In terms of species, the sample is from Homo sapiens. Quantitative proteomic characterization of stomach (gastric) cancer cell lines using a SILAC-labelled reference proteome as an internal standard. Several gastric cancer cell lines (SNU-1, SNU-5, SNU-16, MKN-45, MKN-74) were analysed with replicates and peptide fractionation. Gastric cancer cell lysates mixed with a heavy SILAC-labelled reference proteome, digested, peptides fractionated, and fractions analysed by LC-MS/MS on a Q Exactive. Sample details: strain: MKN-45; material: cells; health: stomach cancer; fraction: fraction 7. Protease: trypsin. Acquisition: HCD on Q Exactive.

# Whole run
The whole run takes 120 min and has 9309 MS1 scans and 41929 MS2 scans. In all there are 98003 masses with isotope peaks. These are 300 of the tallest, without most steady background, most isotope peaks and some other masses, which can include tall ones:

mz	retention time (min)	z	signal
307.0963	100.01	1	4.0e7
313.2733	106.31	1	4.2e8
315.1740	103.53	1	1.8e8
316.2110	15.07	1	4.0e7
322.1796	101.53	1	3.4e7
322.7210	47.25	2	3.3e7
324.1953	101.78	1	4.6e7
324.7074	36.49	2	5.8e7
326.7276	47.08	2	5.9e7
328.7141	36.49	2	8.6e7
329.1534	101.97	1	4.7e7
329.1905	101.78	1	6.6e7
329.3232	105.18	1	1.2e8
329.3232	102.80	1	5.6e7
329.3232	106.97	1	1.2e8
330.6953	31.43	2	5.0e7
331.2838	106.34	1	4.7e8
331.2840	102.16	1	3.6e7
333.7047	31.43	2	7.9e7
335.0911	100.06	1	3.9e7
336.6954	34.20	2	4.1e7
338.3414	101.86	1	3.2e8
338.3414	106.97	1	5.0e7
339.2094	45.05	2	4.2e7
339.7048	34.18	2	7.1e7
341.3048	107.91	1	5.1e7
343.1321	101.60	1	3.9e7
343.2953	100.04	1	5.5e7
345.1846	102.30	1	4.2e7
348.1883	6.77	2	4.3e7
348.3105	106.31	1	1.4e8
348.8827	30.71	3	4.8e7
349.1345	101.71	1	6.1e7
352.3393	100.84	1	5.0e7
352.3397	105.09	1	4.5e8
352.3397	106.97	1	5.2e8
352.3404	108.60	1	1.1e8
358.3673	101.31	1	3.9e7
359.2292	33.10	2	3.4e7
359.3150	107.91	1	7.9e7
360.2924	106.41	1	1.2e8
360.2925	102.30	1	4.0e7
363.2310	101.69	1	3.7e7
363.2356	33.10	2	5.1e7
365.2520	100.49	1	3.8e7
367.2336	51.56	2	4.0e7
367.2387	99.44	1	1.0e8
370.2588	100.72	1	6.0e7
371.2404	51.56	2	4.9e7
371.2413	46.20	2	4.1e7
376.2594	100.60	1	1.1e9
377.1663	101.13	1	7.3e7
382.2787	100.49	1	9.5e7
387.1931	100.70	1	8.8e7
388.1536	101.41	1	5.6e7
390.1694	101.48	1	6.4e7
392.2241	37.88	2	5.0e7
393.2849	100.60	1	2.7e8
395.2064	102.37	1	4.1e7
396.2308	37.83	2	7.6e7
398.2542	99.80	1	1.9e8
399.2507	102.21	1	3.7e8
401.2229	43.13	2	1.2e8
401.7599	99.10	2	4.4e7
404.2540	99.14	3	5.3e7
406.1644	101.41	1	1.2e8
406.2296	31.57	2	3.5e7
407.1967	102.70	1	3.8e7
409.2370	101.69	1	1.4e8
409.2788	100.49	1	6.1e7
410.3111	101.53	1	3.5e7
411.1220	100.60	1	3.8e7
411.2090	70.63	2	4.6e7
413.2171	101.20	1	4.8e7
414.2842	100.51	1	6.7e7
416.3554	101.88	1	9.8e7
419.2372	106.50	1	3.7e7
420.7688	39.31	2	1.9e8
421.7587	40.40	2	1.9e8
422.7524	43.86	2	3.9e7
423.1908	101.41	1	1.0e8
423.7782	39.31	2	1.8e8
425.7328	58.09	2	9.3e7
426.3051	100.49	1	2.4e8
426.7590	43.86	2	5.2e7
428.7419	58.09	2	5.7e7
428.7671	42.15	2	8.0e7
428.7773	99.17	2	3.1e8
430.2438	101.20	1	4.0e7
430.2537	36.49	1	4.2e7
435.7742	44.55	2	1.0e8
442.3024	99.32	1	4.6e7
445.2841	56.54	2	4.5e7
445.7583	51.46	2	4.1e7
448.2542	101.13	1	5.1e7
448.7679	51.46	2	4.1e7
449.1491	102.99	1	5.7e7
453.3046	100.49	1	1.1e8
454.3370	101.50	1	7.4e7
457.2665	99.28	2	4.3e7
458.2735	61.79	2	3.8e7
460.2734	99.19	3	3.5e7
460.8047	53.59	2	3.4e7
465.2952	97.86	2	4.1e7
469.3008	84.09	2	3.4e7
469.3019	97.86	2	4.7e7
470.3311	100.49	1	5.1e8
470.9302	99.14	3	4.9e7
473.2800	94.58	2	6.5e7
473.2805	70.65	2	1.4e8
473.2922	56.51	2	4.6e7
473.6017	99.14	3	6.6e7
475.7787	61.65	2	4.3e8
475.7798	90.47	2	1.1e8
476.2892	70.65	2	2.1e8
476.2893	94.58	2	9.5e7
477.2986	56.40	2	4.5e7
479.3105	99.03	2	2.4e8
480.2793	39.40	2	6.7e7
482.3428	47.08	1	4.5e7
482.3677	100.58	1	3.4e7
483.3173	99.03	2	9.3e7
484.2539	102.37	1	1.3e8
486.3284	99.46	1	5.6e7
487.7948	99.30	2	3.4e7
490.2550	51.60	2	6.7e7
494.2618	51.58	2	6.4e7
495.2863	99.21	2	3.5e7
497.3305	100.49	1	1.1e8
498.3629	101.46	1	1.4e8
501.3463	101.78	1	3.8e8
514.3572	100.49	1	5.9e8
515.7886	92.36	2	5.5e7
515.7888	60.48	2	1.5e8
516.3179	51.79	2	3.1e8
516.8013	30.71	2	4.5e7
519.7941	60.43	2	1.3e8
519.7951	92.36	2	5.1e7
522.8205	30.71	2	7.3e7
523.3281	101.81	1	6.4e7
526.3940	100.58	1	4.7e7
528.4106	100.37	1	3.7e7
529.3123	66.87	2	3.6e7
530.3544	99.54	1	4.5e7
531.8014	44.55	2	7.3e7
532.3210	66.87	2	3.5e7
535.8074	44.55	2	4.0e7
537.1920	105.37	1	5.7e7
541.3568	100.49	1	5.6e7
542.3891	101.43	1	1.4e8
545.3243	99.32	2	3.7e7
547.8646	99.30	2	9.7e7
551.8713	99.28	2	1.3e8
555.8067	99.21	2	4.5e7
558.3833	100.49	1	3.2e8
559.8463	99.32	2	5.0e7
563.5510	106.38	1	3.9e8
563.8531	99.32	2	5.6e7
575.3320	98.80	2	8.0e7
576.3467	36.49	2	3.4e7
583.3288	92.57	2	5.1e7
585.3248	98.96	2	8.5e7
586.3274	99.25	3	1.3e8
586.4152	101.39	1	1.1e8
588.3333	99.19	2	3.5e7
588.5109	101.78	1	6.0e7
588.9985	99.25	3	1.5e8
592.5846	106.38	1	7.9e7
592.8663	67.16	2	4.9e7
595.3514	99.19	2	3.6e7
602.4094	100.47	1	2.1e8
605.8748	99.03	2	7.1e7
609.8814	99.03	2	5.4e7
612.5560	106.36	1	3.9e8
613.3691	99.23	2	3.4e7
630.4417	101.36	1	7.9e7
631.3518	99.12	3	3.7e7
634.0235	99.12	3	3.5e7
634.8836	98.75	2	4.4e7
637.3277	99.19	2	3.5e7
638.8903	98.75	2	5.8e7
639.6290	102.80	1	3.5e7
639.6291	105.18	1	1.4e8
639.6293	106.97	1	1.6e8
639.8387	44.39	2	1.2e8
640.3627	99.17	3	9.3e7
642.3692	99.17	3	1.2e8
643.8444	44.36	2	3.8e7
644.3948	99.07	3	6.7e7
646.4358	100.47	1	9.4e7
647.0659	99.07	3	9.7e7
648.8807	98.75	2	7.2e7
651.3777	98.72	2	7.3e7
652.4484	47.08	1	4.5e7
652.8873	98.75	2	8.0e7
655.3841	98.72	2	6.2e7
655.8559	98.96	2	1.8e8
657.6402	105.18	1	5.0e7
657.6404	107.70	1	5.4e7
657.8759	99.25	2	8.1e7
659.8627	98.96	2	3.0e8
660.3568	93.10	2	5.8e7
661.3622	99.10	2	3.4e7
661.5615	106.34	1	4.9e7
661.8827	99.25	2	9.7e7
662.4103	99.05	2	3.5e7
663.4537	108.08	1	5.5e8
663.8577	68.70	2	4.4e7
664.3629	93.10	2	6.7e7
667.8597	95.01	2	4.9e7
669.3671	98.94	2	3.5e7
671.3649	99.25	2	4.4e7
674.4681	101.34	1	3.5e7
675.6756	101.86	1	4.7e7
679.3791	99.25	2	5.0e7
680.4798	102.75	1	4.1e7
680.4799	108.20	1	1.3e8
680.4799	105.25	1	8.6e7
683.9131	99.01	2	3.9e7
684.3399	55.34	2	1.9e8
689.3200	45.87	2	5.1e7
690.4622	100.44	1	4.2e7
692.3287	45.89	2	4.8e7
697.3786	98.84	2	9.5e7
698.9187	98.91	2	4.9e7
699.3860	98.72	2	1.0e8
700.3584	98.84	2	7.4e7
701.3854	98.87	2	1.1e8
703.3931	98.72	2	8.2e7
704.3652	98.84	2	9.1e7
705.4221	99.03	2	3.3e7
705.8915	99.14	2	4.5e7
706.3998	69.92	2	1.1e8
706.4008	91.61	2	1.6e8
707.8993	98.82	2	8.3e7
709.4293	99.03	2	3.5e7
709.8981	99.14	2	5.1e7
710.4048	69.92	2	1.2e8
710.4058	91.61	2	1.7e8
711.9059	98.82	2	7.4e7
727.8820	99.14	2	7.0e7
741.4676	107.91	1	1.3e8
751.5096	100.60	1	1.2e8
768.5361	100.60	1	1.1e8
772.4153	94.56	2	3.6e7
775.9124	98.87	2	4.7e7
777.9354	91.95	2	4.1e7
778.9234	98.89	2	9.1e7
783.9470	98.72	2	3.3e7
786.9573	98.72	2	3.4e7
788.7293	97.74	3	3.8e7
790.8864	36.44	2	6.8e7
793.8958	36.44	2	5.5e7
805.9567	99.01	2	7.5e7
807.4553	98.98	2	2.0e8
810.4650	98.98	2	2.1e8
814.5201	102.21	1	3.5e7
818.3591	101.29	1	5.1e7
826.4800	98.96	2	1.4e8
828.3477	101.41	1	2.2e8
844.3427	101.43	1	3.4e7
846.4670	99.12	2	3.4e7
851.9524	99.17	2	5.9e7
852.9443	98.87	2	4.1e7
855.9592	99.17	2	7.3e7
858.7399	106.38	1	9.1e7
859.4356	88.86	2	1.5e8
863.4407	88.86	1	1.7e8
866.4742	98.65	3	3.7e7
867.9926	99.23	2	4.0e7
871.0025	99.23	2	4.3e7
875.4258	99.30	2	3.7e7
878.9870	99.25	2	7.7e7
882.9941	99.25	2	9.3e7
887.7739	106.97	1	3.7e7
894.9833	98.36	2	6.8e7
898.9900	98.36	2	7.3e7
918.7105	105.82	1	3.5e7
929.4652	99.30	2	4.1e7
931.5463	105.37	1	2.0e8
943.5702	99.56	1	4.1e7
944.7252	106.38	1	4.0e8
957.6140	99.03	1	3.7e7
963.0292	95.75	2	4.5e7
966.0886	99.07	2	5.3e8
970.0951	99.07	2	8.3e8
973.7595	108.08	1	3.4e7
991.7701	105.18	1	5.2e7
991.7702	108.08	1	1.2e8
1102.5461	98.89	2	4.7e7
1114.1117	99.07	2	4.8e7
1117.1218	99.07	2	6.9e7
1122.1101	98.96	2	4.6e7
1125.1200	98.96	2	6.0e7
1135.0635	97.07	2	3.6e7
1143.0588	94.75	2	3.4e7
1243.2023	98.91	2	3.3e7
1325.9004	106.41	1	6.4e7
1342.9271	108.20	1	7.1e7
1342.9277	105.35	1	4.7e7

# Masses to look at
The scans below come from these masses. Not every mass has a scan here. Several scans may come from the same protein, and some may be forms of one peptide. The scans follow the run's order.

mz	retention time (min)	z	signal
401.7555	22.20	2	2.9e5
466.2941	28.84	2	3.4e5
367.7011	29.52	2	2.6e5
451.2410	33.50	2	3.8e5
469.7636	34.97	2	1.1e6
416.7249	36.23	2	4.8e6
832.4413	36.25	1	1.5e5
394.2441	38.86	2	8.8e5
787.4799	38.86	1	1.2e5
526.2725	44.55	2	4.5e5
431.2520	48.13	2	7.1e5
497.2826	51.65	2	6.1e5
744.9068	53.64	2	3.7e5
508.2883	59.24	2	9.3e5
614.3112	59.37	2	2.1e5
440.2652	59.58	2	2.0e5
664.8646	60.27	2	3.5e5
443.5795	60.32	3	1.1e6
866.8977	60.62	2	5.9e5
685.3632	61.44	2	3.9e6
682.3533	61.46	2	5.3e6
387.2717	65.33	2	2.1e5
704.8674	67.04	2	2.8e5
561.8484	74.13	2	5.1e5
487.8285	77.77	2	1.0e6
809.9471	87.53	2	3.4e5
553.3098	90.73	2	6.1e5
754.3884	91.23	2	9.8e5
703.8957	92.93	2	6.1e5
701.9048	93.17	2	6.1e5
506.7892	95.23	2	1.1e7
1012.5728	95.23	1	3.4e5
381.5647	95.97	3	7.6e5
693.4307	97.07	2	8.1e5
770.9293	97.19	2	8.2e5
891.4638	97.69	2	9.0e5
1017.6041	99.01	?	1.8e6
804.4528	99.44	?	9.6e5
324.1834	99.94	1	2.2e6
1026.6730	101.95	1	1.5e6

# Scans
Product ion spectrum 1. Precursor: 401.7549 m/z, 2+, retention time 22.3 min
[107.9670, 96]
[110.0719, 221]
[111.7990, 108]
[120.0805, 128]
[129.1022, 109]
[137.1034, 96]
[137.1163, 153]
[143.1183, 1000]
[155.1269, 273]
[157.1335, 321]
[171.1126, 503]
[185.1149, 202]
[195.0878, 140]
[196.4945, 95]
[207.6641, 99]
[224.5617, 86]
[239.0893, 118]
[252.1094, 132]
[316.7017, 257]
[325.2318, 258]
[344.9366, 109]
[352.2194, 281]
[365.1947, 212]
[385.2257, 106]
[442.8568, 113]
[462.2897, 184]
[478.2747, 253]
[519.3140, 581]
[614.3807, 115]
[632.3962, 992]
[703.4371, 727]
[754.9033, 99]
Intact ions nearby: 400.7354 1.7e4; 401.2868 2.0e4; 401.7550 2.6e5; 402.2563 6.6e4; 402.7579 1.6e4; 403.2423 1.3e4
Ion assignments:
155.1269 y1 +K(+8)
325.2318 y3 +GL
462.2897 y4 +H
519.3140 y5 +G
632.3962 y6 +L
316.7017 y6++
703.4371 y7 +A
352.2194 y7++
171.1126 b2 +VA
478.2747 b5 +LGH
137.1163 y1-H2O
143.1183 a2
195.0878 internal-GH
252.1094 internal-GHG
365.1947 internal-LGHG
110.0719 imm H
Best match: VALGHGLK(+8)
Certainty: confident
Protein: FACT complex subunit SSRP1 (SSRP1, Q08945)

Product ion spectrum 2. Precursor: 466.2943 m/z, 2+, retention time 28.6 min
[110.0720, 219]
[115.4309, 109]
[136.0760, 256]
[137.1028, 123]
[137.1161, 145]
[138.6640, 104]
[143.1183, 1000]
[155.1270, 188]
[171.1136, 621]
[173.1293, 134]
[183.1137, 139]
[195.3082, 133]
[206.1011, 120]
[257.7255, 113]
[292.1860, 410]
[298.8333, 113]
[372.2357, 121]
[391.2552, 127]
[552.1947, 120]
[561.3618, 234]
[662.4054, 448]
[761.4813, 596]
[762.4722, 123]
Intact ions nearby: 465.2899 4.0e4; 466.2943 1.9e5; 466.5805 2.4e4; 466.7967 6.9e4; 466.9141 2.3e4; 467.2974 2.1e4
Ion assignments:
155.1270 y1 +K(+8)
292.1860 y2 +H
391.2552 y3 +V
561.3618 y5 +GL
662.4054 y6 +T
761.4813 y7 +V
171.1136 b2 +AV
137.1161 y1-H2O
372.2357 y7-H2O++
143.1183 a2
110.0720 imm H
Best match: AVVTGLVHK(+8)
Certainty: confident
Protein: Malonate--CoA ligase ACSF3, mitochondrial (ACSF3, Q4G176)

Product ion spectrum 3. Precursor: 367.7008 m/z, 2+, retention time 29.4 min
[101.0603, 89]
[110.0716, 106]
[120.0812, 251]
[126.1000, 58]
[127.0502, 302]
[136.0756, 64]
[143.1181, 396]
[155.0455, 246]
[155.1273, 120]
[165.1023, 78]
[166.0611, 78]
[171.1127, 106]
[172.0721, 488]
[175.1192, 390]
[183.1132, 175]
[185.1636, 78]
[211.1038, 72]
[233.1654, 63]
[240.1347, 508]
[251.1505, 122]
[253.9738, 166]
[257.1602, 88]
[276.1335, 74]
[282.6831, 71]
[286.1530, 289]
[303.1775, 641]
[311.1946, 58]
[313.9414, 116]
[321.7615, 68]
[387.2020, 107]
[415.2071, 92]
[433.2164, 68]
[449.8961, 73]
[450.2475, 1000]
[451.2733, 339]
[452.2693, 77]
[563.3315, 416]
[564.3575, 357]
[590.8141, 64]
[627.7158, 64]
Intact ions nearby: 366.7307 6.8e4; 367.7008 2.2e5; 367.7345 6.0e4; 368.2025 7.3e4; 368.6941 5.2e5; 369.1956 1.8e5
Ion assignments:
175.1192 y1 +R
303.1775 y2 +Q
450.2475 y3 +F
563.3315 y4 +L
172.0721 b3 +GGG
286.1530 y2-NH3
433.2164 y3-NH3
143.1181 internal-GL-CO
171.1127 internal-GL
276.1335 internal-FQ
120.0812 imm F
Best match: GGGLFQR
Certainty: probable
Protein: Junctophilin-2 (JPH2, Q9BR39)

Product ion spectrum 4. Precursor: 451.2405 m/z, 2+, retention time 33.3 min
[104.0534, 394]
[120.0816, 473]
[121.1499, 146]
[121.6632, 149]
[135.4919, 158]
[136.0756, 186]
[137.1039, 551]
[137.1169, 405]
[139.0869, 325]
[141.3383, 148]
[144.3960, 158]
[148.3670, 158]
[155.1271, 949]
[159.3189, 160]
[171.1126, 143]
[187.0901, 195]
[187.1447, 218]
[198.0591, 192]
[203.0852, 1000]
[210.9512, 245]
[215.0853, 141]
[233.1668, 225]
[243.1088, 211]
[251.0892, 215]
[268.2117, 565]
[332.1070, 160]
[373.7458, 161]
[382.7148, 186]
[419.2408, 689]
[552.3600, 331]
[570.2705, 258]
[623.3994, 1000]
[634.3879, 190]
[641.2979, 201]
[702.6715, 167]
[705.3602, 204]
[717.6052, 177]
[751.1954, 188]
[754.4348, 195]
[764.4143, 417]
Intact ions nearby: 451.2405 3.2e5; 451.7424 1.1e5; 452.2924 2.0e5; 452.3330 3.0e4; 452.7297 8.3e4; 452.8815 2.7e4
Ion assignments:
155.1271 y1 +K(+8)
268.2117 y2 +L
552.3600 y5 +NGI
623.3994 y6 +A
754.4348 y7 +M
137.1169 y1-H2O
215.0853 b2-CH4SO
332.1070 b3-H2O
570.2705 b6-CH4SO
251.0892 a2
419.2408 precursor-CH4SO++
243.1088 internal-ANG
104.0534 imm M
Best match: M(ox)MANGILK(+8)
Certainty: probable
Protein: Adenosylhomocysteinase (AHCY, P23526)

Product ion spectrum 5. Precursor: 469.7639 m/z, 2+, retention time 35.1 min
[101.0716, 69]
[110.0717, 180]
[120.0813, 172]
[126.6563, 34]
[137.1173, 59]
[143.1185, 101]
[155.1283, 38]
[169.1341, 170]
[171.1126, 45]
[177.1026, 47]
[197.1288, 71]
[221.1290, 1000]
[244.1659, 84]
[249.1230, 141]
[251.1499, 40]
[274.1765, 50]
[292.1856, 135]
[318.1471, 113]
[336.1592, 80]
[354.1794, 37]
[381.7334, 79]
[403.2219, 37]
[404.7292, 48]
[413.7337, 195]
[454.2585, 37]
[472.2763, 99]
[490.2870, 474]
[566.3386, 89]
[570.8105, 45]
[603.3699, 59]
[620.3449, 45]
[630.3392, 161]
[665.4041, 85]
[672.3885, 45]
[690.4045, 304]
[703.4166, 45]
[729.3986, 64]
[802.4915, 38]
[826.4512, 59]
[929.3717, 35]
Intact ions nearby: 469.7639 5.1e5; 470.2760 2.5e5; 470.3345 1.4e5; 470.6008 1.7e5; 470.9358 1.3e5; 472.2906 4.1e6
Ion assignments:
490.2870 y4
603.3699 y5 +L
690.4045 y6 +S
249.1230 b2 +FT
336.1592 b3 +S
472.2763 y4-H2O
672.3885 y6-H2O
318.1471 b3-H2O
221.1290 a2
120.0813 imm F
Best match: FTSLELTK
Certainty: unlikely
Protein: Wolframin (WFS1, O76024), if the peptide is right

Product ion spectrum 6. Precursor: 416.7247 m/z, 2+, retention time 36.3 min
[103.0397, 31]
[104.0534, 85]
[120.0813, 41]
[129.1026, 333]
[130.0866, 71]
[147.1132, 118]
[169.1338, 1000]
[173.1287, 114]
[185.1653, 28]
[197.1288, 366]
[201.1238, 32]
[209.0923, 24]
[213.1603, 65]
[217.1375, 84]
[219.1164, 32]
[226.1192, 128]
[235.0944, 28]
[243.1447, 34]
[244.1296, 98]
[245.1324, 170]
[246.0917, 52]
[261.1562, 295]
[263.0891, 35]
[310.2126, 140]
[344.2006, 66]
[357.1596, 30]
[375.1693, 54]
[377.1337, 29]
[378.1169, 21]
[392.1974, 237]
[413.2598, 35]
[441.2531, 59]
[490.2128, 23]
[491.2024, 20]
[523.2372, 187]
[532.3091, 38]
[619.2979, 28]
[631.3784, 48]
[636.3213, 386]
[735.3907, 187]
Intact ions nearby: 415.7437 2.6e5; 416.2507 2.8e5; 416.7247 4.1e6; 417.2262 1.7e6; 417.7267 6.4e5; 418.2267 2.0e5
Ion assignments:
147.1132 y1 +K
261.1562 y2 +N
392.1974 y3 +M
523.2372 y4 +M
636.3213 y5 +L
735.3907 y6 +V
197.1288 b2 +PV
310.2126 b3 +L
441.2531 b4 +M
129.1026 y1-H2O
130.0866 y1-NH3
243.1447 y2-H2O
244.1296 y2-NH3
375.1693 y3-NH3
619.2979 y5-NH3
169.1338 a2
413.2598 a4
185.1653 internal-VL-CO
213.1603 internal-VL
217.1375 internal-LM-CO
235.0944 internal-MM-CO
245.1324 internal-LM
246.0917 internal-MN
263.0891 internal-MM
344.2006 internal-VLM
377.1337 internal-MMN
490.2128 internal-LMMN
104.0534 imm M
Best match: PVLMMNK
Certainty: confident
Protein: Elongation factor 2 (EEF2, P13639)

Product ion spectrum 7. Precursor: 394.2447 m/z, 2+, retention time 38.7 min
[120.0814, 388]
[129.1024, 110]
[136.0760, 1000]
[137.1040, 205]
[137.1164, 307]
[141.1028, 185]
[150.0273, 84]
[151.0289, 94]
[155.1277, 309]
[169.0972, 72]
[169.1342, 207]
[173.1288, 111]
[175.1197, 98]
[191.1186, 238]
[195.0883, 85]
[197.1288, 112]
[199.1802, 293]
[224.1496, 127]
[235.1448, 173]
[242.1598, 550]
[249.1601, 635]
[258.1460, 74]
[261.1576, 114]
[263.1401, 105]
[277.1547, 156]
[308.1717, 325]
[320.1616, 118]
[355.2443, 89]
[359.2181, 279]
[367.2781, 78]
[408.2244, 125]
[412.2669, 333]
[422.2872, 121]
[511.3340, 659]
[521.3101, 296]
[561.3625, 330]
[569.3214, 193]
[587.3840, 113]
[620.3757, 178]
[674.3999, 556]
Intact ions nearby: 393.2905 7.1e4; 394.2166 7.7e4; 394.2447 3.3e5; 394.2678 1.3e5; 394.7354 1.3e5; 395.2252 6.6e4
Ion assignments:
155.1277 y1 +K(+8)
242.1598 y2 +S
355.2443 y3 +L
412.2669 y4 +G
511.3340 y5 +V
674.3999 y6 +Y
277.1547 b2 +IY
137.1164 y1-H2O
224.1496 y2-H2O
249.1601 a2
235.1448 internal-YV-CO
258.1460 internal-GLS
263.1401 internal-YV
320.1616 internal-YVG
136.0760 imm Y
Best match: IYVGLSK(+8)
Certainty: confident
Protein: SWI/SNF-related matrix-associated actin-dependent regulator of chromatin subfamily A member 5 (SMARCA5, O60264)

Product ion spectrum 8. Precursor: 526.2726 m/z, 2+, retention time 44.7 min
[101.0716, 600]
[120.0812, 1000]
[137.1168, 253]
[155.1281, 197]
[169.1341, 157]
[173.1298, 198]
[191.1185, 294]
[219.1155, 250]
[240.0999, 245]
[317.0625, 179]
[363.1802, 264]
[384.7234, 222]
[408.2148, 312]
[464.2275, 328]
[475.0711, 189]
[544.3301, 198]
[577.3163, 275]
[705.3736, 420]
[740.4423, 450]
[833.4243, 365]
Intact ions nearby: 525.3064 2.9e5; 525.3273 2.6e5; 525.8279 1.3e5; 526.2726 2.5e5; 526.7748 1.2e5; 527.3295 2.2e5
Ion assignments:
363.1802 y3 +GMR
464.2275 y4 +T
577.3163 y5 +I
705.3736 y6 +Q
833.4243 y7 +Q
219.1155 b2 +FA
408.2148 y7-H2O++
191.1185 a2
101.0716 imm Q
120.0812 imm F
Best match: FAQQITGMR
Certainty: confident
Protein: Ras-related protein Rab-12 (RAB12, Q6IQ22)

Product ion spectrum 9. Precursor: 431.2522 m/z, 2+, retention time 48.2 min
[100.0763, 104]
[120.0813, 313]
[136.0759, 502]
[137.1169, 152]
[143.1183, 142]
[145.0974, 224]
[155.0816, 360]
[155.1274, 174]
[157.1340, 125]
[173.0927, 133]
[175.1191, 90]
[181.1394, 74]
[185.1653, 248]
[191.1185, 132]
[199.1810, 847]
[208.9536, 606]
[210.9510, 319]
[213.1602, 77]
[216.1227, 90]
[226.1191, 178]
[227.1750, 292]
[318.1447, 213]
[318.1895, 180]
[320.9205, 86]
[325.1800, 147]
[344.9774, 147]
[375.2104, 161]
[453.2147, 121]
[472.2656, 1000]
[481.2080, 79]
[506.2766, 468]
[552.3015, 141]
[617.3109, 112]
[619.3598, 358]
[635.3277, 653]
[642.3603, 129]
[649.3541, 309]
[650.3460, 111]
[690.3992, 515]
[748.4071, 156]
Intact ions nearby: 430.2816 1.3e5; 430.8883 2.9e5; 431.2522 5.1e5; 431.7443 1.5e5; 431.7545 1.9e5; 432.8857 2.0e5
Ion assignments:
155.1274 y1 +K(+8)
318.1895 y2 +Y
375.2104 y3 +G
472.2656 y4 +P
635.3277 y5 +Y
748.4071 y6 +L
227.1750 b2 +LL
137.1169 y1-H2O
199.1810 a2
318.1447 internal-YPG
481.2080 internal-YPGY
136.0759 imm Y
Best match: LLYPGYK(+8)
Certainty: confident
Protein: Rab3 GTPase-activating protein non-catalytic subunit (RAB3GAP2, Q9H2M9)

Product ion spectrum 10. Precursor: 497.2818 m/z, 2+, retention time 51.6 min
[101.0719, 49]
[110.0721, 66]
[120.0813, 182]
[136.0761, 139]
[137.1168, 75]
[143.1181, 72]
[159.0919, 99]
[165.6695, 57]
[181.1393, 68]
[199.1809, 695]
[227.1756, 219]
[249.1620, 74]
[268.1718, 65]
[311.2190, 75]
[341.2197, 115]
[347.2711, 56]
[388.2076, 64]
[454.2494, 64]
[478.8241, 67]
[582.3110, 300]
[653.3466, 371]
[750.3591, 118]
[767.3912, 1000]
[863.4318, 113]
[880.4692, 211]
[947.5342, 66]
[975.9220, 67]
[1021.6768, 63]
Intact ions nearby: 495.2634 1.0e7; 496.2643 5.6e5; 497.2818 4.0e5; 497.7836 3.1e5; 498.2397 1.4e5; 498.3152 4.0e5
Ion assignments:
181.1393 y1 +R(+6)
268.1718 y2 +S
454.2494 y3 +W
582.3110 y5 +GA
653.3466 y6 +A
767.3912 y7 +N
880.4692 y8 +L
227.1756 b2 +IL
341.2197 b3 +N
750.3591 y7-NH3
199.1809 a2
159.0919 imm W
Best match: ILNAGAWSR(+6)
Certainty: confident
Protein: Cullin-5 (CUL5, Q93034)

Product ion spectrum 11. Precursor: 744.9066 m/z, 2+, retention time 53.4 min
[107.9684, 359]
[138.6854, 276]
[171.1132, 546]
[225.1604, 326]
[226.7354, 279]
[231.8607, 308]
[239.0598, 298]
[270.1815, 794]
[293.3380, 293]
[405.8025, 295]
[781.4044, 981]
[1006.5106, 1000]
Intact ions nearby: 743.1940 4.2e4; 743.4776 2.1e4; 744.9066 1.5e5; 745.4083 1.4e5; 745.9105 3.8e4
Ion assignments:
781.4044 y6
1006.5106 y8 +PQ
171.1132 b2 +VA
270.1815 b3 +V
Best match: VAVVNPQPQQWSK(+8)
Certainty: probable
Protein: Ras-associated and pleckstrin homology domains-containing protein 1 (RAPH1, Q70E73)

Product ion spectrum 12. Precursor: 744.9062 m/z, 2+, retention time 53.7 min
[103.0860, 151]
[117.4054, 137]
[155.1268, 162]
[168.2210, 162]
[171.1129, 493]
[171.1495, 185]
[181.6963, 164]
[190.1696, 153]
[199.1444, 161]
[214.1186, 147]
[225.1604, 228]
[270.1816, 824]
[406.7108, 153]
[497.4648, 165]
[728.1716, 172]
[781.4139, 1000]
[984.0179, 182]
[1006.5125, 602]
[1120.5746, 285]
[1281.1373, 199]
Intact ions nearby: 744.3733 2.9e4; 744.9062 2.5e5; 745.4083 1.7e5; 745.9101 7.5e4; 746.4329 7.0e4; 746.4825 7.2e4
Same precursor as scan 11 and at about the same time. Shared peaks include scan 11's b2, b3, y6 and y8.
Ion assignments:
155.1268 y1 +K(+8)
781.4139 y6
1006.5125 y8 +PQ
1120.5746 y9 +N
171.1129 b2 +VA
270.1816 b3 +V
171.1495 internal-VV-CO
199.1444 internal-VV
214.1186 internal-VN
Best match: VAVVNPQPQQWSK(+8)
Certainty: confident
Protein: Ras-associated and pleckstrin homology domains-containing protein 1 (RAPH1, Q70E73)

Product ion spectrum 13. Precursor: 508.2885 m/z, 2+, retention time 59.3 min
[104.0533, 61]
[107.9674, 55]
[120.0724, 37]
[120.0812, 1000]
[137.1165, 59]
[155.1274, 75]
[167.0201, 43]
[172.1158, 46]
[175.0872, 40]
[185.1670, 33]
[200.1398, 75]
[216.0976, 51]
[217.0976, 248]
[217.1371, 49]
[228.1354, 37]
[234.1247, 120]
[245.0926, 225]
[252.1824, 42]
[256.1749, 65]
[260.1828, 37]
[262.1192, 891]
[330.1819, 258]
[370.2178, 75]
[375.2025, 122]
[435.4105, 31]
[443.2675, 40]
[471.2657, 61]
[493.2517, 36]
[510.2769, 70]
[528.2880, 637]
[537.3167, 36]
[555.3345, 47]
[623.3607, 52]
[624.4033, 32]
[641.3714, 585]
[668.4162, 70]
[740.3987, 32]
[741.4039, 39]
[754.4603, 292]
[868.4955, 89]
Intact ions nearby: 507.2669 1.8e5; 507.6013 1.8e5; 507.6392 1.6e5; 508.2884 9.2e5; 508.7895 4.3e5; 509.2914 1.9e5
Ion assignments:
155.1274 y1 +K(+8)
256.1749 y2 +T
370.2178 y3 +N
471.2657 y4 +T
528.2880 y5 +G
641.3714 y6 +L
754.4603 y7 +I
868.4955 y8 +N
262.1192 b2 +FN
375.2025 b3 +I
137.1165 y1-H2O
510.2769 y5-H2O
623.3607 y6-H2O
245.0926 b2-NH3
234.1247 a2
200.1398 internal-NI-CO
216.0976 internal-TN
228.1354 internal-NI
120.0812 imm F
Best match: FNILGTNTK(+8)
Certainty: confident
Protein: Signal transducer and activator of transcription 3 (STAT3, P40763)

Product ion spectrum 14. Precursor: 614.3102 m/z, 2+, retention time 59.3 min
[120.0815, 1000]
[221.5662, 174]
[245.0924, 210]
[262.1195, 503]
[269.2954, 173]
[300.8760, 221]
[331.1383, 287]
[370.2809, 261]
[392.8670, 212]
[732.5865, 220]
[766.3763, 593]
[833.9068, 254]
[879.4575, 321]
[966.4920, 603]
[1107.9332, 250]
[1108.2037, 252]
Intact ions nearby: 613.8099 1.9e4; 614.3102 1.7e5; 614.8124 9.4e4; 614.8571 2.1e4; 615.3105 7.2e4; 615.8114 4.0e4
Ion assignments:
766.3763 y6
879.4575 y7 +I
966.4920 y8 +S
262.1195 b2 +FN
245.0924 b2-NH3
331.1383 b3-H2O
120.0815 imm F
Best match: FNSITSAYYR(+6)
Certainty: probable
Protein: Ras-related protein Rab-12 (RAB12, Q6IQ22)

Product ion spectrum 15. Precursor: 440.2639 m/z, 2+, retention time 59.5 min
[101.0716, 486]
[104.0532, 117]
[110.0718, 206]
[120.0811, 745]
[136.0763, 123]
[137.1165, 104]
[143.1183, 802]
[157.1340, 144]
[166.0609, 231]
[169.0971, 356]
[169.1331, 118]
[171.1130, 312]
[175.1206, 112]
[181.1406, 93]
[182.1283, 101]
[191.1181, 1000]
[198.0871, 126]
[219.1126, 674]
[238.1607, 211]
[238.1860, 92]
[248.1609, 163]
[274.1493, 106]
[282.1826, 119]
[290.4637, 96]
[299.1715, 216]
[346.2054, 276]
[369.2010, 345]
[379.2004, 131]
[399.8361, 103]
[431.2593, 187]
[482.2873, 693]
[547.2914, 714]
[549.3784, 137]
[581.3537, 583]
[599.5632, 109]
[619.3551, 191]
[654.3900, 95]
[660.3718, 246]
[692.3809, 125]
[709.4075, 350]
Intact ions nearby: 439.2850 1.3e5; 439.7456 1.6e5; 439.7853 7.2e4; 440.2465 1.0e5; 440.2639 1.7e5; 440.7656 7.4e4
Ion assignments:
181.1406 y1 +R(+6)
238.1607 y2 +G
369.2010 y3 +M
482.2873 y4 +L
581.3537 y5 +V
709.4075 y6 +Q
171.1130 b2 +GL
299.1715 b3 +Q
692.3809 y6-NH3
143.1183 a2
431.2593 precursor-H2O++
101.0716 imm Q
104.0532 imm M
Best match: GLQVLMGR(+6)
Certainty: confident
Protein: Cytoplasmic FMR1-interacting protein 1 (CYFIP1, Q7L576) (or a close relative)

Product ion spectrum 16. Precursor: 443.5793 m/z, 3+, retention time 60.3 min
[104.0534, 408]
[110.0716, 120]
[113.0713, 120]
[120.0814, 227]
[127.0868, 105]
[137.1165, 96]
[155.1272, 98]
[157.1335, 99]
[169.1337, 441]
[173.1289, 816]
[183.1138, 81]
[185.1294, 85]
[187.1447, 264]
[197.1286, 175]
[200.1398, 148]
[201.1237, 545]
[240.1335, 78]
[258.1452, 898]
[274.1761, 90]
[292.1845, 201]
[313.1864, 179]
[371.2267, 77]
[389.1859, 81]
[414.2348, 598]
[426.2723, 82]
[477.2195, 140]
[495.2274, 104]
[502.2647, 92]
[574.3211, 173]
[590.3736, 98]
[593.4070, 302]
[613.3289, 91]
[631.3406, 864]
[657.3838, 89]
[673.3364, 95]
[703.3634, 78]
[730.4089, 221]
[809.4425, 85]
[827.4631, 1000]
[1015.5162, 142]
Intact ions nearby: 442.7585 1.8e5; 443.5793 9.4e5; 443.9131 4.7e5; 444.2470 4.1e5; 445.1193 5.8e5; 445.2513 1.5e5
Ion assignments:
155.1272 y1 +K(+8)
292.1845 y2 +H
574.3211 y5 +PNA
631.3406 y6 +G
730.4089 y7 +V
827.4631 y8 +P
414.2348 y8++
1015.5162 y10 +GM
201.1237 b2 +IS
371.2267 b4 +LG
502.2647 b5 +M
137.1165 y1-H2O
274.1761 y2-H2O
183.1138 b2-H2O
173.1289 a2
169.1337 internal-PV-CO
197.1286 internal-PV
240.1335 internal-SLG-H2O
258.1452 internal-SLG
389.1859 internal-SLGM
104.0534 imm M
110.0716 imm H
Best match: ISLGMPVGPNAHK(+8)
Certainty: confident
Protein: Splicing factor 3B subunit 2 (SF3B2, Q13435)

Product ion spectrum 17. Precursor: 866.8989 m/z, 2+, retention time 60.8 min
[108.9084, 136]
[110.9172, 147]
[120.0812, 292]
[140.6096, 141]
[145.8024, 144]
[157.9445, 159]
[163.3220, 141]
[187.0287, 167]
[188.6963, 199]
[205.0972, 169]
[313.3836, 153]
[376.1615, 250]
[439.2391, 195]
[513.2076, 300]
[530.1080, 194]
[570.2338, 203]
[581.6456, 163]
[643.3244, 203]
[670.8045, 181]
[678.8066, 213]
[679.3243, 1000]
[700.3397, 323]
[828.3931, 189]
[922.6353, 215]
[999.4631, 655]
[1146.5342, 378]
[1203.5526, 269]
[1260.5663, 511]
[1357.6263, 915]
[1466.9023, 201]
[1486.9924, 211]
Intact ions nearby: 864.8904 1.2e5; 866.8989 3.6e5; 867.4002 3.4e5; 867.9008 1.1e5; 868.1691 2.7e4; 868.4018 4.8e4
Ion assignments:
439.2391 y4
643.3244 y6 +GF
700.3397 y7 +G
828.3931 y8 +Q
999.4631 y10 +GN
1146.5342 y11 +F
1203.5526 y12 +G
1260.5663 y13 +G
1357.6263 y14 +P
679.3243 y14++
205.0972 b2 +FG
376.1615 b4 +GN
670.8045 y14-NH3++
513.2076 b6-NH3
570.2338 b7-NH3
120.0812 imm F
Best match: FGGNPGGFGNQGGFGNSR(+6)
Certainty: confident
Protein: TAR DNA-binding protein 43 (TARDBP, Q13148)

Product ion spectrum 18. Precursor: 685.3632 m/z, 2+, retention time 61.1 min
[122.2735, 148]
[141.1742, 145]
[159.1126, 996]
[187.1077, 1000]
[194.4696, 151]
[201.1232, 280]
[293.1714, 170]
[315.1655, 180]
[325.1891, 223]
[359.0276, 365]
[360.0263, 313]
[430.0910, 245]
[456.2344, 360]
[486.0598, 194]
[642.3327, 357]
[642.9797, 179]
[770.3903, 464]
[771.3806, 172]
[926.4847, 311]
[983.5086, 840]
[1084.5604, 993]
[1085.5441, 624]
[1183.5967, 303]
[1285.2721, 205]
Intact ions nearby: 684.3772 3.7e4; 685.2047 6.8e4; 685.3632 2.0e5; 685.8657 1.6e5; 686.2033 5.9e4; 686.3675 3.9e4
Ion assignments:
325.1891 y3 +GSR(+6)
456.2344 y4 +M
642.3327 y6 +SV
770.3903 y7 +Q
926.4847 y9 +GV
983.5086 y10 +G
1084.5604 y11 +T
187.1077 b2 +SV
1085.5441 b12-NH3
159.1126 a2
201.1232 internal-VT
315.1655 internal-VQS
Best match: SVVTGGVQSVMGSR(+6)
Certainty: confident
Protein: Perilipin-3 (PLIN3, O60664)

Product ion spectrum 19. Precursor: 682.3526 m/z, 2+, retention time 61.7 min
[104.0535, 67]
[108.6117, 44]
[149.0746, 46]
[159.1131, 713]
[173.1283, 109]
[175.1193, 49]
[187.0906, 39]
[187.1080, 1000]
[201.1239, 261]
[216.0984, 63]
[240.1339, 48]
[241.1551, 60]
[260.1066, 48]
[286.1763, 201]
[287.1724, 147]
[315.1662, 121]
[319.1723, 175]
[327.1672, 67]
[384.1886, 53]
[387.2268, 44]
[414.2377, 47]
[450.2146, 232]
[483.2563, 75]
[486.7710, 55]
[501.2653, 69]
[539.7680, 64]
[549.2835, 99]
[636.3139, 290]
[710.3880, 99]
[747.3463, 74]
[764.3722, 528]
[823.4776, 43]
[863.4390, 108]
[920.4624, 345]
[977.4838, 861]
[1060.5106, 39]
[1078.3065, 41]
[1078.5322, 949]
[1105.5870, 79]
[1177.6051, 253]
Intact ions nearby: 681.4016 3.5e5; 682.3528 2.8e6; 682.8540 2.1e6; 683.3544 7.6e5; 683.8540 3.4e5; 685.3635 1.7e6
Relative to scan 18, this peptide measures about 6.02 Da lighter. Recurring here: scan 18's b2. Moved by the same mass: that scan's y3 to 319.1723, y4 to 450.2146, y6 to 636.3139, y7 to 764.3722, y9 to 920.4624.
Ion assignments:
175.1193 y1 +R
319.1723 y3 +GS
450.2146 y4 +M
549.2835 y5 +V
636.3139 y6 +S
764.3722 y7 +Q
863.4390 y8 +V
920.4624 y9 +G
977.4838 y10 +G
1078.5322 y11 +T
539.7680 y11++
1177.6051 y12 +V
187.1080 b2 +SV
286.1763 b3 +V
387.2268 b4 +T
501.2653 b6 +GG
747.3463 y7-NH3
483.2563 b6-H2O
710.3880 b8-H2O
159.1131 a2
173.1283 internal-VT-CO
201.1239 internal-VT
216.0984 internal-QS
315.1662 internal-VQS
414.2377 internal-VQSV
104.0535 imm M
Best match: SVVTGGVQSVMGSR
Certainty: confident
Protein: Perilipin-3 (PLIN3, O60664)

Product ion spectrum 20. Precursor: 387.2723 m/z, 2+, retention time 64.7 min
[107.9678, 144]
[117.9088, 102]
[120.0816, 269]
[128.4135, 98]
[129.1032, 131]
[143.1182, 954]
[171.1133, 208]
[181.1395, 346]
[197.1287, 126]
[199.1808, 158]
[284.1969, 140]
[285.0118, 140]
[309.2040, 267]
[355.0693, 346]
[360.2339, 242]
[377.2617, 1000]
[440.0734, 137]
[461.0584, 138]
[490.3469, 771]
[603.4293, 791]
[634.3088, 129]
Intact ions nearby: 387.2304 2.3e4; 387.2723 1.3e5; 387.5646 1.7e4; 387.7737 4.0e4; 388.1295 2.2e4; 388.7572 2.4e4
Ion assignments:
181.1395 y1 +R(+6)
377.2617 y3 +PV
490.3469 y4 +L
603.4293 y5 +I
171.1133 b2 +GL
284.1969 b3 +I
360.2339 y3-NH3
143.1182 a2
197.1287 internal-PV
Best match: GLILPVR(+6)
Certainty: confident
Protein: Testis-expressed protein 10 (TEX10, Q9NXF1)

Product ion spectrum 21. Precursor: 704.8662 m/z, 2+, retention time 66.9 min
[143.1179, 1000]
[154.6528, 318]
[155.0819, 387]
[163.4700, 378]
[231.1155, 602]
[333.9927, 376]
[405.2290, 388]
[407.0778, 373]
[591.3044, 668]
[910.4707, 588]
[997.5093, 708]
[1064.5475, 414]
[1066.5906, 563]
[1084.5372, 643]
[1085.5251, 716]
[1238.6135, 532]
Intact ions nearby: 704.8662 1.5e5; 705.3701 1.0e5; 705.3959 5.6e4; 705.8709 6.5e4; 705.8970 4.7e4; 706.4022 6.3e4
Ion assignments:
405.2290 y3 +MVR
910.4707 y7
997.5093 y8 +S
1084.5372 y9 +S
591.3044 y10++ +P
1238.6135 y11 +G
143.1179 a2
155.0819 internal-GP
231.1155 internal-MV
Best match: AVGPSSTQLYMVR
Certainty: confident
Protein: Cytoplasmic FMR1-interacting protein 1 (CYFIP1, Q7L576)

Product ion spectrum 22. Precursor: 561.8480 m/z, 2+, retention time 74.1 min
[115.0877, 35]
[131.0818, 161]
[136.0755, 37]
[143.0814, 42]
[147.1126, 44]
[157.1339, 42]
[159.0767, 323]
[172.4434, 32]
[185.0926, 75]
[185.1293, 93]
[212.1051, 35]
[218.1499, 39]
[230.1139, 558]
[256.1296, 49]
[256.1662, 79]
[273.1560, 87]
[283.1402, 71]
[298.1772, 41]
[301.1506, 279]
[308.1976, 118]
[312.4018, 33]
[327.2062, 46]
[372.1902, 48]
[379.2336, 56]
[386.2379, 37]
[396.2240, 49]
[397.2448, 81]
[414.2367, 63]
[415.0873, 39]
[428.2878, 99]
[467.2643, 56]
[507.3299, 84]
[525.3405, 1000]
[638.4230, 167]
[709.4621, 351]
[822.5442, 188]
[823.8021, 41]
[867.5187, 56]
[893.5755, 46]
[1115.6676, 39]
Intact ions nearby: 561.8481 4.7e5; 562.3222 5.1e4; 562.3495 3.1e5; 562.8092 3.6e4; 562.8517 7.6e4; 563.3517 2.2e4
Ion assignments:
147.1126 y1 +K
218.1499 y2 +A
428.2878 y4 +PI
525.3405 y5 +P
638.4230 y6 +L
709.4621 y7 +A
822.5442 y8 +I
893.5755 y9 +A
159.0767 b2 +SA
230.1139 b3 +A
301.1506 b4 +A
414.2367 b5 +I
212.1051 b3-H2O
283.1402 b4-H2O
396.2240 b5-H2O
467.2643 b6-H2O
131.0818 a2
273.1560 a4
386.2379 a5
115.0877 internal-AA-CO
143.0814 internal-AA
157.1339 internal-AI-CO
185.1293 internal-AI
256.1662 internal-AAI
308.1976 internal-LPP
379.2336 internal-ALPP
Best match: SAAAIALPPIAK
Certainty: confident
Protein: Lipopolysaccharide-responsive and beige-like anchor protein (LRBA, P50851) (or a close relative)

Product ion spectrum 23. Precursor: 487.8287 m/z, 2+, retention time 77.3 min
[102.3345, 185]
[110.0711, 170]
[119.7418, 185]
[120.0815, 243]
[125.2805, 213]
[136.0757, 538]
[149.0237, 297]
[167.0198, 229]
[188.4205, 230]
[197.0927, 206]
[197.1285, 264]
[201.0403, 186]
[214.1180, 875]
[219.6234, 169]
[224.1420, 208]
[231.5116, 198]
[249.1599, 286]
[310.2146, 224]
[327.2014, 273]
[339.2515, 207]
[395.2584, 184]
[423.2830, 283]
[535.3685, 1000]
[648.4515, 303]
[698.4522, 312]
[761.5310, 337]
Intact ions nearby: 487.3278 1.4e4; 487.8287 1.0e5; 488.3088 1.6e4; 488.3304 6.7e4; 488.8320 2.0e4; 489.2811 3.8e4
Ion assignments:
535.3685 y5
648.4515 y6 +I
761.5310 y7 +I
214.1180 b2 +VN
327.2014 b3 +I
197.0927 b2-NH3
197.1285 internal-PV
Best match: VNIIPVIAK(+8)
Certainty: confident
Protein: Neuronal-specific septin-3 (SEPTIN3, Q9UH03) (or a close relative)

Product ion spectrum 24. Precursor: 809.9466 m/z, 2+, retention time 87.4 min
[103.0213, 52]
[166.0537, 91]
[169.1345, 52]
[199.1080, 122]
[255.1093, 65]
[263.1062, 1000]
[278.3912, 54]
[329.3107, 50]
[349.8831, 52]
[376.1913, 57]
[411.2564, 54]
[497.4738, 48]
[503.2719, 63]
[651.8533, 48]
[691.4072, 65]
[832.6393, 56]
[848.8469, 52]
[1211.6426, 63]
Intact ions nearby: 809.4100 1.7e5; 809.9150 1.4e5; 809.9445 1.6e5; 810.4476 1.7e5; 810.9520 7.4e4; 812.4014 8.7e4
Ion assignments:
166.0537 y1 +M(ox)
263.1062 y2 +P
376.1913 y3 +L
691.4072 b8
199.1080 y2-CH4SO
Best match: VAAPVGPVGPTPTVLPM(ox)
Certainty: probable
Protein: Splicing factor 3B subunit 2 (SF3B2, Q13435)

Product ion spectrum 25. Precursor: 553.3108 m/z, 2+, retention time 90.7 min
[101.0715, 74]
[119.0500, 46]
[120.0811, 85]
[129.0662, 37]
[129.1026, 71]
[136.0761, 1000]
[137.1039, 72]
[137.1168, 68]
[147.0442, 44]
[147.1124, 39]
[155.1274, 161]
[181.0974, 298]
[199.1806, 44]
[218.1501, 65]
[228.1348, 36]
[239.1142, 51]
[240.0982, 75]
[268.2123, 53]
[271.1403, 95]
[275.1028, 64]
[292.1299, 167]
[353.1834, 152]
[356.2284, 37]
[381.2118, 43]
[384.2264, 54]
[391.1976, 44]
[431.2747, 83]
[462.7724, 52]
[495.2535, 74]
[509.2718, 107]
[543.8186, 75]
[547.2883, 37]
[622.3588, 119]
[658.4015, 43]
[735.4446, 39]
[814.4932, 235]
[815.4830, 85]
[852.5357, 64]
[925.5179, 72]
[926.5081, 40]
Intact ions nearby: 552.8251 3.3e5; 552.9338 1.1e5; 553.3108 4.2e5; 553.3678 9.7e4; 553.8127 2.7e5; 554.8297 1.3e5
Ion assignments:
155.1274 y1 +K(+8)
268.2123 y2 +I
431.2747 y3 +Y
658.4015 y5 +NL
814.4932 y7 +GV
292.1299 b2 +YQ
137.1168 y1-H2O
925.5179 y8-NH3
275.1028 b2-NH3
228.1348 internal-NL
271.1403 internal-GVN
384.2264 internal-GVNL
391.1976 internal-NLY
101.0715 imm Q
136.0761 imm Y
Best match: YQGVNLYIK(+8)
Certainty: confident
Protein: Polyadenylate-binding protein 4 (PABPC4, Q13310)

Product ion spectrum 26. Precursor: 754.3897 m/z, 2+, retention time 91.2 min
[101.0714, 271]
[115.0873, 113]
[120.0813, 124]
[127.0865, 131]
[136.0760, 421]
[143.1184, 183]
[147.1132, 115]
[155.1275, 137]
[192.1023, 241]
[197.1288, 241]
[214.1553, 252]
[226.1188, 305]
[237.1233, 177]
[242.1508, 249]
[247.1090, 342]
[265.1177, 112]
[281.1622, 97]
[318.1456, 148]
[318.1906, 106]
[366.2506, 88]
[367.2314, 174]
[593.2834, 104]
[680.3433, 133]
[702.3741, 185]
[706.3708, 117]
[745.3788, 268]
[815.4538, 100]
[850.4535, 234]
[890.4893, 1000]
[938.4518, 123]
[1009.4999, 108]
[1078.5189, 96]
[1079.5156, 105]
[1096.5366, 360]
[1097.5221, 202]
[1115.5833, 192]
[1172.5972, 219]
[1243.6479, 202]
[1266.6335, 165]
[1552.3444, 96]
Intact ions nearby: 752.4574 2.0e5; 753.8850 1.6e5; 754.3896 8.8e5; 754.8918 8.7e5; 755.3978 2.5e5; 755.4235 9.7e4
Ion assignments:
155.1275 y1 +K(+8)
318.1906 y2 +Y
680.3433 y5 +NTF
890.4893 y7 +PL
1115.5833 y9 +PQ
1172.5972 y10 +G
1243.6479 y11 +A
265.1177 b2 +YT
247.1090 b2-H2O
318.1456 b3-H2O
237.1233 a2
745.3788 precursor-H2O++
226.1188 internal-PQ
101.0714 imm Q
120.0813 imm F
136.0760 imm Y
Best match: YTAGPQPLNTFYK(+8)
Certainty: probable
Protein: Acetyl-coenzyme A transporter 1 (SLC33A1, O00400)
Probably mixed in: QLGISATMLNASSSK/2 at m/z 754.39, with y1 147.1132, b2 242.1508, y6 593.2834, y7 706.3708, y9 938.4518, y10 1009.4999, y13 1266.6335

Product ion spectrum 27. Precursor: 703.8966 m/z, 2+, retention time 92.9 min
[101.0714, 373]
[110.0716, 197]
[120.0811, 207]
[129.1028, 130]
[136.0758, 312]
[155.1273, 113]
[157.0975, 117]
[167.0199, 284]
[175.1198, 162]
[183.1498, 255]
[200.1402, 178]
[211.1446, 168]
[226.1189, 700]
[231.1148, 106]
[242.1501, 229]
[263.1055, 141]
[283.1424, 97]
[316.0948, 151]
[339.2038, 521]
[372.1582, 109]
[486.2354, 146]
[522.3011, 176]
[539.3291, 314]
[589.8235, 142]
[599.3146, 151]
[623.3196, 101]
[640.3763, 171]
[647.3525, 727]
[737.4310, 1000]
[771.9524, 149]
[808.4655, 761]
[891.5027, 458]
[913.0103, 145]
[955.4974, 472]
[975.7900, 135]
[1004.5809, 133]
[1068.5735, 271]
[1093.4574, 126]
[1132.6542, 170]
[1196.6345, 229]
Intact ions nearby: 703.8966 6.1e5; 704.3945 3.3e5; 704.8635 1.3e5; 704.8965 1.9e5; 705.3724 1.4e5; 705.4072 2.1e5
Ion assignments:
175.1198 y1 +R
539.3291 y5
640.3763 y6 +T
737.4310 y7 +P
808.4655 y8 +A
955.4974 y9 +M(ox)
1068.5735 y10 +L
1196.6345 y11 +Q
647.3525 y12++ +P
211.1446 b2 +LP
339.2038 b3 +Q
599.3146 b5 +LM(ox)
522.3011 y5-NH3
891.5027 y9-CH4SO
1004.5809 y10-CH4SO
589.8235 y11-H2O++
183.1498 a2
226.1189 internal-PQ
242.1501 internal-QL
486.2354 internal-PQLM(ox)
101.0714 imm Q
Best match: LPQLM(ox)APTPPGLR
Certainty: confident
Protein: Dedicator of cytokinesis protein 6 (DOCK6, Q96HP0)

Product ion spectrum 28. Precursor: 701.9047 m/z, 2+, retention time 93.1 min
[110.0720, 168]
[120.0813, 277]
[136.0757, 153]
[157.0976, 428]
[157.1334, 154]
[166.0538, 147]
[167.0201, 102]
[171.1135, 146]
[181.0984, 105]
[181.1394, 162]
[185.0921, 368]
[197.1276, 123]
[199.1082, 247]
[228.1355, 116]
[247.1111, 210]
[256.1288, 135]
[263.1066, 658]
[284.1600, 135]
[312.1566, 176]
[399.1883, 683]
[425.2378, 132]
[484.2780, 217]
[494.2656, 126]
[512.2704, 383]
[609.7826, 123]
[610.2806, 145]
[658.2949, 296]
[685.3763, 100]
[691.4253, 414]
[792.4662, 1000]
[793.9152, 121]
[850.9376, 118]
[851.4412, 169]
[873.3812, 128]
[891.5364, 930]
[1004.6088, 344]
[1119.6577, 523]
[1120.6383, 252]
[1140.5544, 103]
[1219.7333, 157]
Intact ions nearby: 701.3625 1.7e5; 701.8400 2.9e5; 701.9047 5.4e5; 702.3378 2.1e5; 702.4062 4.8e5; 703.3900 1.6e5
Ion assignments:
181.1394 y1 +R(+6)
691.4253 y7
792.4662 y8 +T
891.5364 y9 +V
1004.6088 y10 +I
1119.6577 y11 +D
185.0921 b2 +SP
284.1600 b3 +V
399.1883 b4 +D
512.2704 b5 +I
494.2656 b5-H2O
157.0976 a2
484.2780 a5
171.1135 internal-GI
197.1276 internal-PV
228.1355 internal-GGI
312.1566 internal-PVD
425.2378 internal-PVDI
Best match: SPVDIVTGGISPVR(+6)
Certainty: confident
Protein: Lipopolysaccharide-responsive and beige-like anchor protein (LRBA, P50851)

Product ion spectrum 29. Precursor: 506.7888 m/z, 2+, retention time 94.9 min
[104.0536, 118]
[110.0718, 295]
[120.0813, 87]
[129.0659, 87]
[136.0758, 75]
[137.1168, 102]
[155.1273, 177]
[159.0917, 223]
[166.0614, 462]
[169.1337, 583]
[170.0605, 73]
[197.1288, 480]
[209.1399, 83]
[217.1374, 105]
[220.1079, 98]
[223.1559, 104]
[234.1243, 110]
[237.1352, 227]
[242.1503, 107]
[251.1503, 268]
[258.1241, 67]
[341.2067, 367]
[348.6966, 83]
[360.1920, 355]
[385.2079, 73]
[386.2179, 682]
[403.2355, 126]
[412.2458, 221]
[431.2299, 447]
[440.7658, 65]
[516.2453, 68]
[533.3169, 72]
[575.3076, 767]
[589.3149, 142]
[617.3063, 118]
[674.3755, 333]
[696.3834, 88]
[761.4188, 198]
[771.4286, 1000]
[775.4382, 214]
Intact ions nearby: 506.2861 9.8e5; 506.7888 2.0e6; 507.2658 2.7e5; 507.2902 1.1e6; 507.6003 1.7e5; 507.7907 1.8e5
Ion assignments:
155.1273 y1 +K(+8)
341.2067 y2 +W
412.2458 y3 +A
575.3076 y4 +Y
674.3755 y5 +V
771.4286 y6 +P
386.2179 y6++
129.0659 b2 +AG
242.1503 b3 +I
137.1168 y1-H2O
169.1337 internal-PV-CO
197.1288 internal-PV
258.1241 internal-AW
360.1920 internal-PVY
431.2299 internal-PVYA
617.3063 internal-PVYAW
136.0758 imm Y
159.0917 imm W
Best match: AGIPVYAWK(+8)
Certainty: confident
Protein: Adenosylhomocysteinase (AHCY, P23526)

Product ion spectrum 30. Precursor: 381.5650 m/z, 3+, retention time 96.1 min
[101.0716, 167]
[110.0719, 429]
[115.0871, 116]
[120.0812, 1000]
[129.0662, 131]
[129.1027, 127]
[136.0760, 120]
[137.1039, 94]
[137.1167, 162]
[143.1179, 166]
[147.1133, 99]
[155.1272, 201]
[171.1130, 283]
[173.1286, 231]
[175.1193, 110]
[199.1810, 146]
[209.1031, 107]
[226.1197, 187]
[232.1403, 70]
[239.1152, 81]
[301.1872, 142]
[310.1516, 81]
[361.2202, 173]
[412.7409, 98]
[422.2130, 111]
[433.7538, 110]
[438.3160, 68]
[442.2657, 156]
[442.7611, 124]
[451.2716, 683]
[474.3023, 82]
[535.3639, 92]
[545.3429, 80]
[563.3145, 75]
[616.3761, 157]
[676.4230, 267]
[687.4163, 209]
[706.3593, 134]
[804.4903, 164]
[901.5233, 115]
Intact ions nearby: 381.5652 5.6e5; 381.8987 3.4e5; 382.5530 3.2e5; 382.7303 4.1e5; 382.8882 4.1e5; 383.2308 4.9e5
Ion assignments:
155.1272 y1 +K(+8)
438.3160 y4 +LGL
676.4230 y6 +TH
804.4903 y7 +Q
451.2716 y8++ +P
171.1130 b2 +LG
137.1167 y1-H2O
442.2657 y8-H2O++
442.7611 y8-NH3++
143.1179 a2
226.1197 internal-GAP
101.0716 imm Q
110.0719 imm H
Best match: LGAPQTHLGLK(+8)
Certainty: confident
Protein: EF-hand domain-containing protein D2 (EFHD2, Q96C19) (or a close relative)

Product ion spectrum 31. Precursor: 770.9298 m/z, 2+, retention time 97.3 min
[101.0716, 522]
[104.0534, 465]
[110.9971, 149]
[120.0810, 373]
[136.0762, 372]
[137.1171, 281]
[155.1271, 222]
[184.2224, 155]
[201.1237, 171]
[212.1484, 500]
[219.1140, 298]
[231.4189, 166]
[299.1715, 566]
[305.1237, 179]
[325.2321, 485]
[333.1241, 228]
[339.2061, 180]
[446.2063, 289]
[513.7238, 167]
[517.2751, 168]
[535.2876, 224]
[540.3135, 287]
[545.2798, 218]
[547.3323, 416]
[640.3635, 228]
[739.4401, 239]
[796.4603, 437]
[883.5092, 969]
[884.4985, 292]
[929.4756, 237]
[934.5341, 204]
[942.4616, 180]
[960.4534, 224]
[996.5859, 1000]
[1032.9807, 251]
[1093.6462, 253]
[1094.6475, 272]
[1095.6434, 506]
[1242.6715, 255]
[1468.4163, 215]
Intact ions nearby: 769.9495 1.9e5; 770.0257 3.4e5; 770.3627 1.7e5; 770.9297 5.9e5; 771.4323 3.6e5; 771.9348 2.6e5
Ion assignments:
155.1271 y1 +K(+8)
212.1484 y2 +G
325.2321 y3 +L
640.3635 y6 +DTV
739.4401 y7 +V
796.4603 y8 +G
883.5092 y9 +S
996.5859 y10 +L
1095.6434 y11 +V
1242.6715 y12 +M(ox)
299.1715 b3 +LGQ
446.2063 b4 +M(ox)
545.2798 b5 +V
137.1171 y1-H2O
201.1237 internal-LS
333.1241 internal-GQM(ox)
101.0716 imm Q
104.0534 imm M
Best match: LGQM(ox)VLSGVDTVLGK(+8)
Certainty: confident
Protein: Perilipin-3 (PLIN3, O60664)

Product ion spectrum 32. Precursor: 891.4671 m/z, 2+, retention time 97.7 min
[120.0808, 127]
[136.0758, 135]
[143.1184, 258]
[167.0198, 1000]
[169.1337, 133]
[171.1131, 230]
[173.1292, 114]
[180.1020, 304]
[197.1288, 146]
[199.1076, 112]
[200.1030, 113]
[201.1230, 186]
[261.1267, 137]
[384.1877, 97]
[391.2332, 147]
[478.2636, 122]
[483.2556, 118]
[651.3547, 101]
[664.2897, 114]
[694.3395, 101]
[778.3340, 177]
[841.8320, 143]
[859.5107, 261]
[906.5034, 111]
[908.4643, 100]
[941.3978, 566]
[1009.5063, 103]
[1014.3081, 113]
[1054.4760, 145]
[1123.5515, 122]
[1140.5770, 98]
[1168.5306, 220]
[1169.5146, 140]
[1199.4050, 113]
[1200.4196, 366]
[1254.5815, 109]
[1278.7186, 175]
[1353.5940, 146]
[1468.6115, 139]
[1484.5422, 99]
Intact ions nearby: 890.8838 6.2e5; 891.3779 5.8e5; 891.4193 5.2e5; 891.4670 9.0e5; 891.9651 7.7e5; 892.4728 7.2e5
Ion assignments:
651.3547 y5
906.5034 y8 +ALA
1278.7186 y12
261.1267 b2 +LM(ox)
197.1288 b2-CH4SO
136.0758 imm Y
Best match: LM(ox)NETTAVALAYGIYK(+8)
Certainty: possible
Protein: Heat shock 70 kDa protein 4 (HSPA4, P34932) (or a close relative), if the peptide is right

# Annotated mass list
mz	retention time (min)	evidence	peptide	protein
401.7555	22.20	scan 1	VALGHGLK(+8)	SSRP1
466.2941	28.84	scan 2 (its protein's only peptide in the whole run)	AVVTGLVHK(+8)	ACSF3 (rests on one peptide)
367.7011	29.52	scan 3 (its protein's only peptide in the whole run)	GGGLFQR	JPH2 (rests on one peptide)
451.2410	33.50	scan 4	M(ox)MANGILK(+8)	AHCY
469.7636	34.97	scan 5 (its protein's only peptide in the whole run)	FTSLELTK (only a guess)	WFS1, if the peptide is right (rests on one peptide)
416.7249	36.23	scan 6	PVLMMNK	EEF2
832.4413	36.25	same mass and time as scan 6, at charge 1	PVLMMNK	EEF2
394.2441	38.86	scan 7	IYVGLSK(+8)	SMARCA5
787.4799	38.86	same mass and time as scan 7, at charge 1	IYVGLSK(+8)	SMARCA5
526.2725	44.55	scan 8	FAQQITGMR	RAB12
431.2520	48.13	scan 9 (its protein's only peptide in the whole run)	LLYPGYK(+8)	RAB3GAP2 (rests on one peptide)
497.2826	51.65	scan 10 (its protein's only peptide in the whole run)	ILNAGAWSR(+6)	CUL5 (rests on one peptide)
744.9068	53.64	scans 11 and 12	VAVVNPQPQQWSK(+8)	RAPH1
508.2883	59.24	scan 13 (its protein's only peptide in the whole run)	FNILGTNTK(+8)	STAT3 (rests on one peptide)
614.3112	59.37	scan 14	FNSITSAYYR(+6)	RAB12
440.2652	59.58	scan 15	GLQVLMGR(+6)	CYFIP1 (or a close relative)
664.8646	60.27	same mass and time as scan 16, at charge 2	ISLGMPVGPNAHK(+8)	SF3B2
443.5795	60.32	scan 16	ISLGMPVGPNAHK(+8)	SF3B2
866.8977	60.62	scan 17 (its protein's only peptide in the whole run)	FGGNPGGFGNQGGFGNSR(+6)	TARDBP (rests on one peptide)
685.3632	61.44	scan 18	SVVTGGVQSVMGSR(+6)	PLIN3
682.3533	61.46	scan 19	SVVTGGVQSVMGSR	PLIN3
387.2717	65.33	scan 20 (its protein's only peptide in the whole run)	GLILPVR(+6)	TEX10 (rests on one peptide)
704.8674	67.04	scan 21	AVGPSSTQLYMVR	CYFIP1
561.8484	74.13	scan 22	SAAAIALPPIAK	LRBA (or a close relative)
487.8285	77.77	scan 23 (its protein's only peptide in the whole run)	VNIIPVIAK(+8)	SEPTIN3 (or a close relative) (rests on one peptide)
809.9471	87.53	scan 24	VAAPVGPVGPTPTVLPM(ox)	SF3B2
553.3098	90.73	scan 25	YQGVNLYIK(+8)	PABPC4
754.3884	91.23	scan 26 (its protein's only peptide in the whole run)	YTAGPQPLNTFYK(+8)	SLC33A1 (rests on one peptide)
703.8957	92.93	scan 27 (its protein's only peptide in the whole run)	LPQLM(ox)APTPPGLR	DOCK6 (rests on one peptide)
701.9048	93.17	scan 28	SPVDIVTGGISPVR(+6)	LRBA
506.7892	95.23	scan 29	AGIPVYAWK(+8)	AHCY
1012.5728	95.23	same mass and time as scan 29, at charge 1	AGIPVYAWK(+8)	AHCY
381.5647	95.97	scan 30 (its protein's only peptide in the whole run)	LGAPQTHLGLK(+8)	EFHD2 (or a close relative) (rests on one peptide)
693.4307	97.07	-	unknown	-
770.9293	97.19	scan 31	LGQM(ox)VLSGVDTVLGK(+8)	PLIN3
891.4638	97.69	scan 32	LM(ox)NETTAVALAYGIYK(+8) (uncertain)	HSPA4 (or a close relative), if the peptide is right
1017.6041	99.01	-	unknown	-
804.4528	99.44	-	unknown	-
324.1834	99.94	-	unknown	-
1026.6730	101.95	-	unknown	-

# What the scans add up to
- Scans 4 and 29: 2 peptides of Adenosylhomocysteinase (AHCY, P23526). These scans cover residues 95-103 and 167-174 of its 432 residues.
- Scans 8 and 14: 2 peptides of Ras-related protein Rab-12 (RAB12, Q6IQ22). These scans cover residues 104-113 and 173-181 of its 244 residues.
- Scans 15 and 21: 2 peptides of Cytoplasmic FMR1-interacting protein 1 (CYFIP1, Q7L576). These scans cover residues 460-467 and 551-563 of its 1253 residues. 1 of the peptides could also come from a close relative.
- Scans 16 and 24: 2 peptides of Splicing factor 3B subunit 2 (SF3B2, Q13435). These scans cover residues 223-239 and 615-627 of its 895 residues.
- Scans 18, 19 and 31: 2 peptides of Perilipin-3 (PLIN3, O60664). These scans cover residues 167-195 of its 434 residues.
- Scans 22 and 28: 2 peptides of Lipopolysaccharide-responsive and beige-like anchor protein (LRBA, P50851). These scans cover residues 213-224 and 1488-1501 of its 2863 residues. 1 of the peptides could also come from a close relative.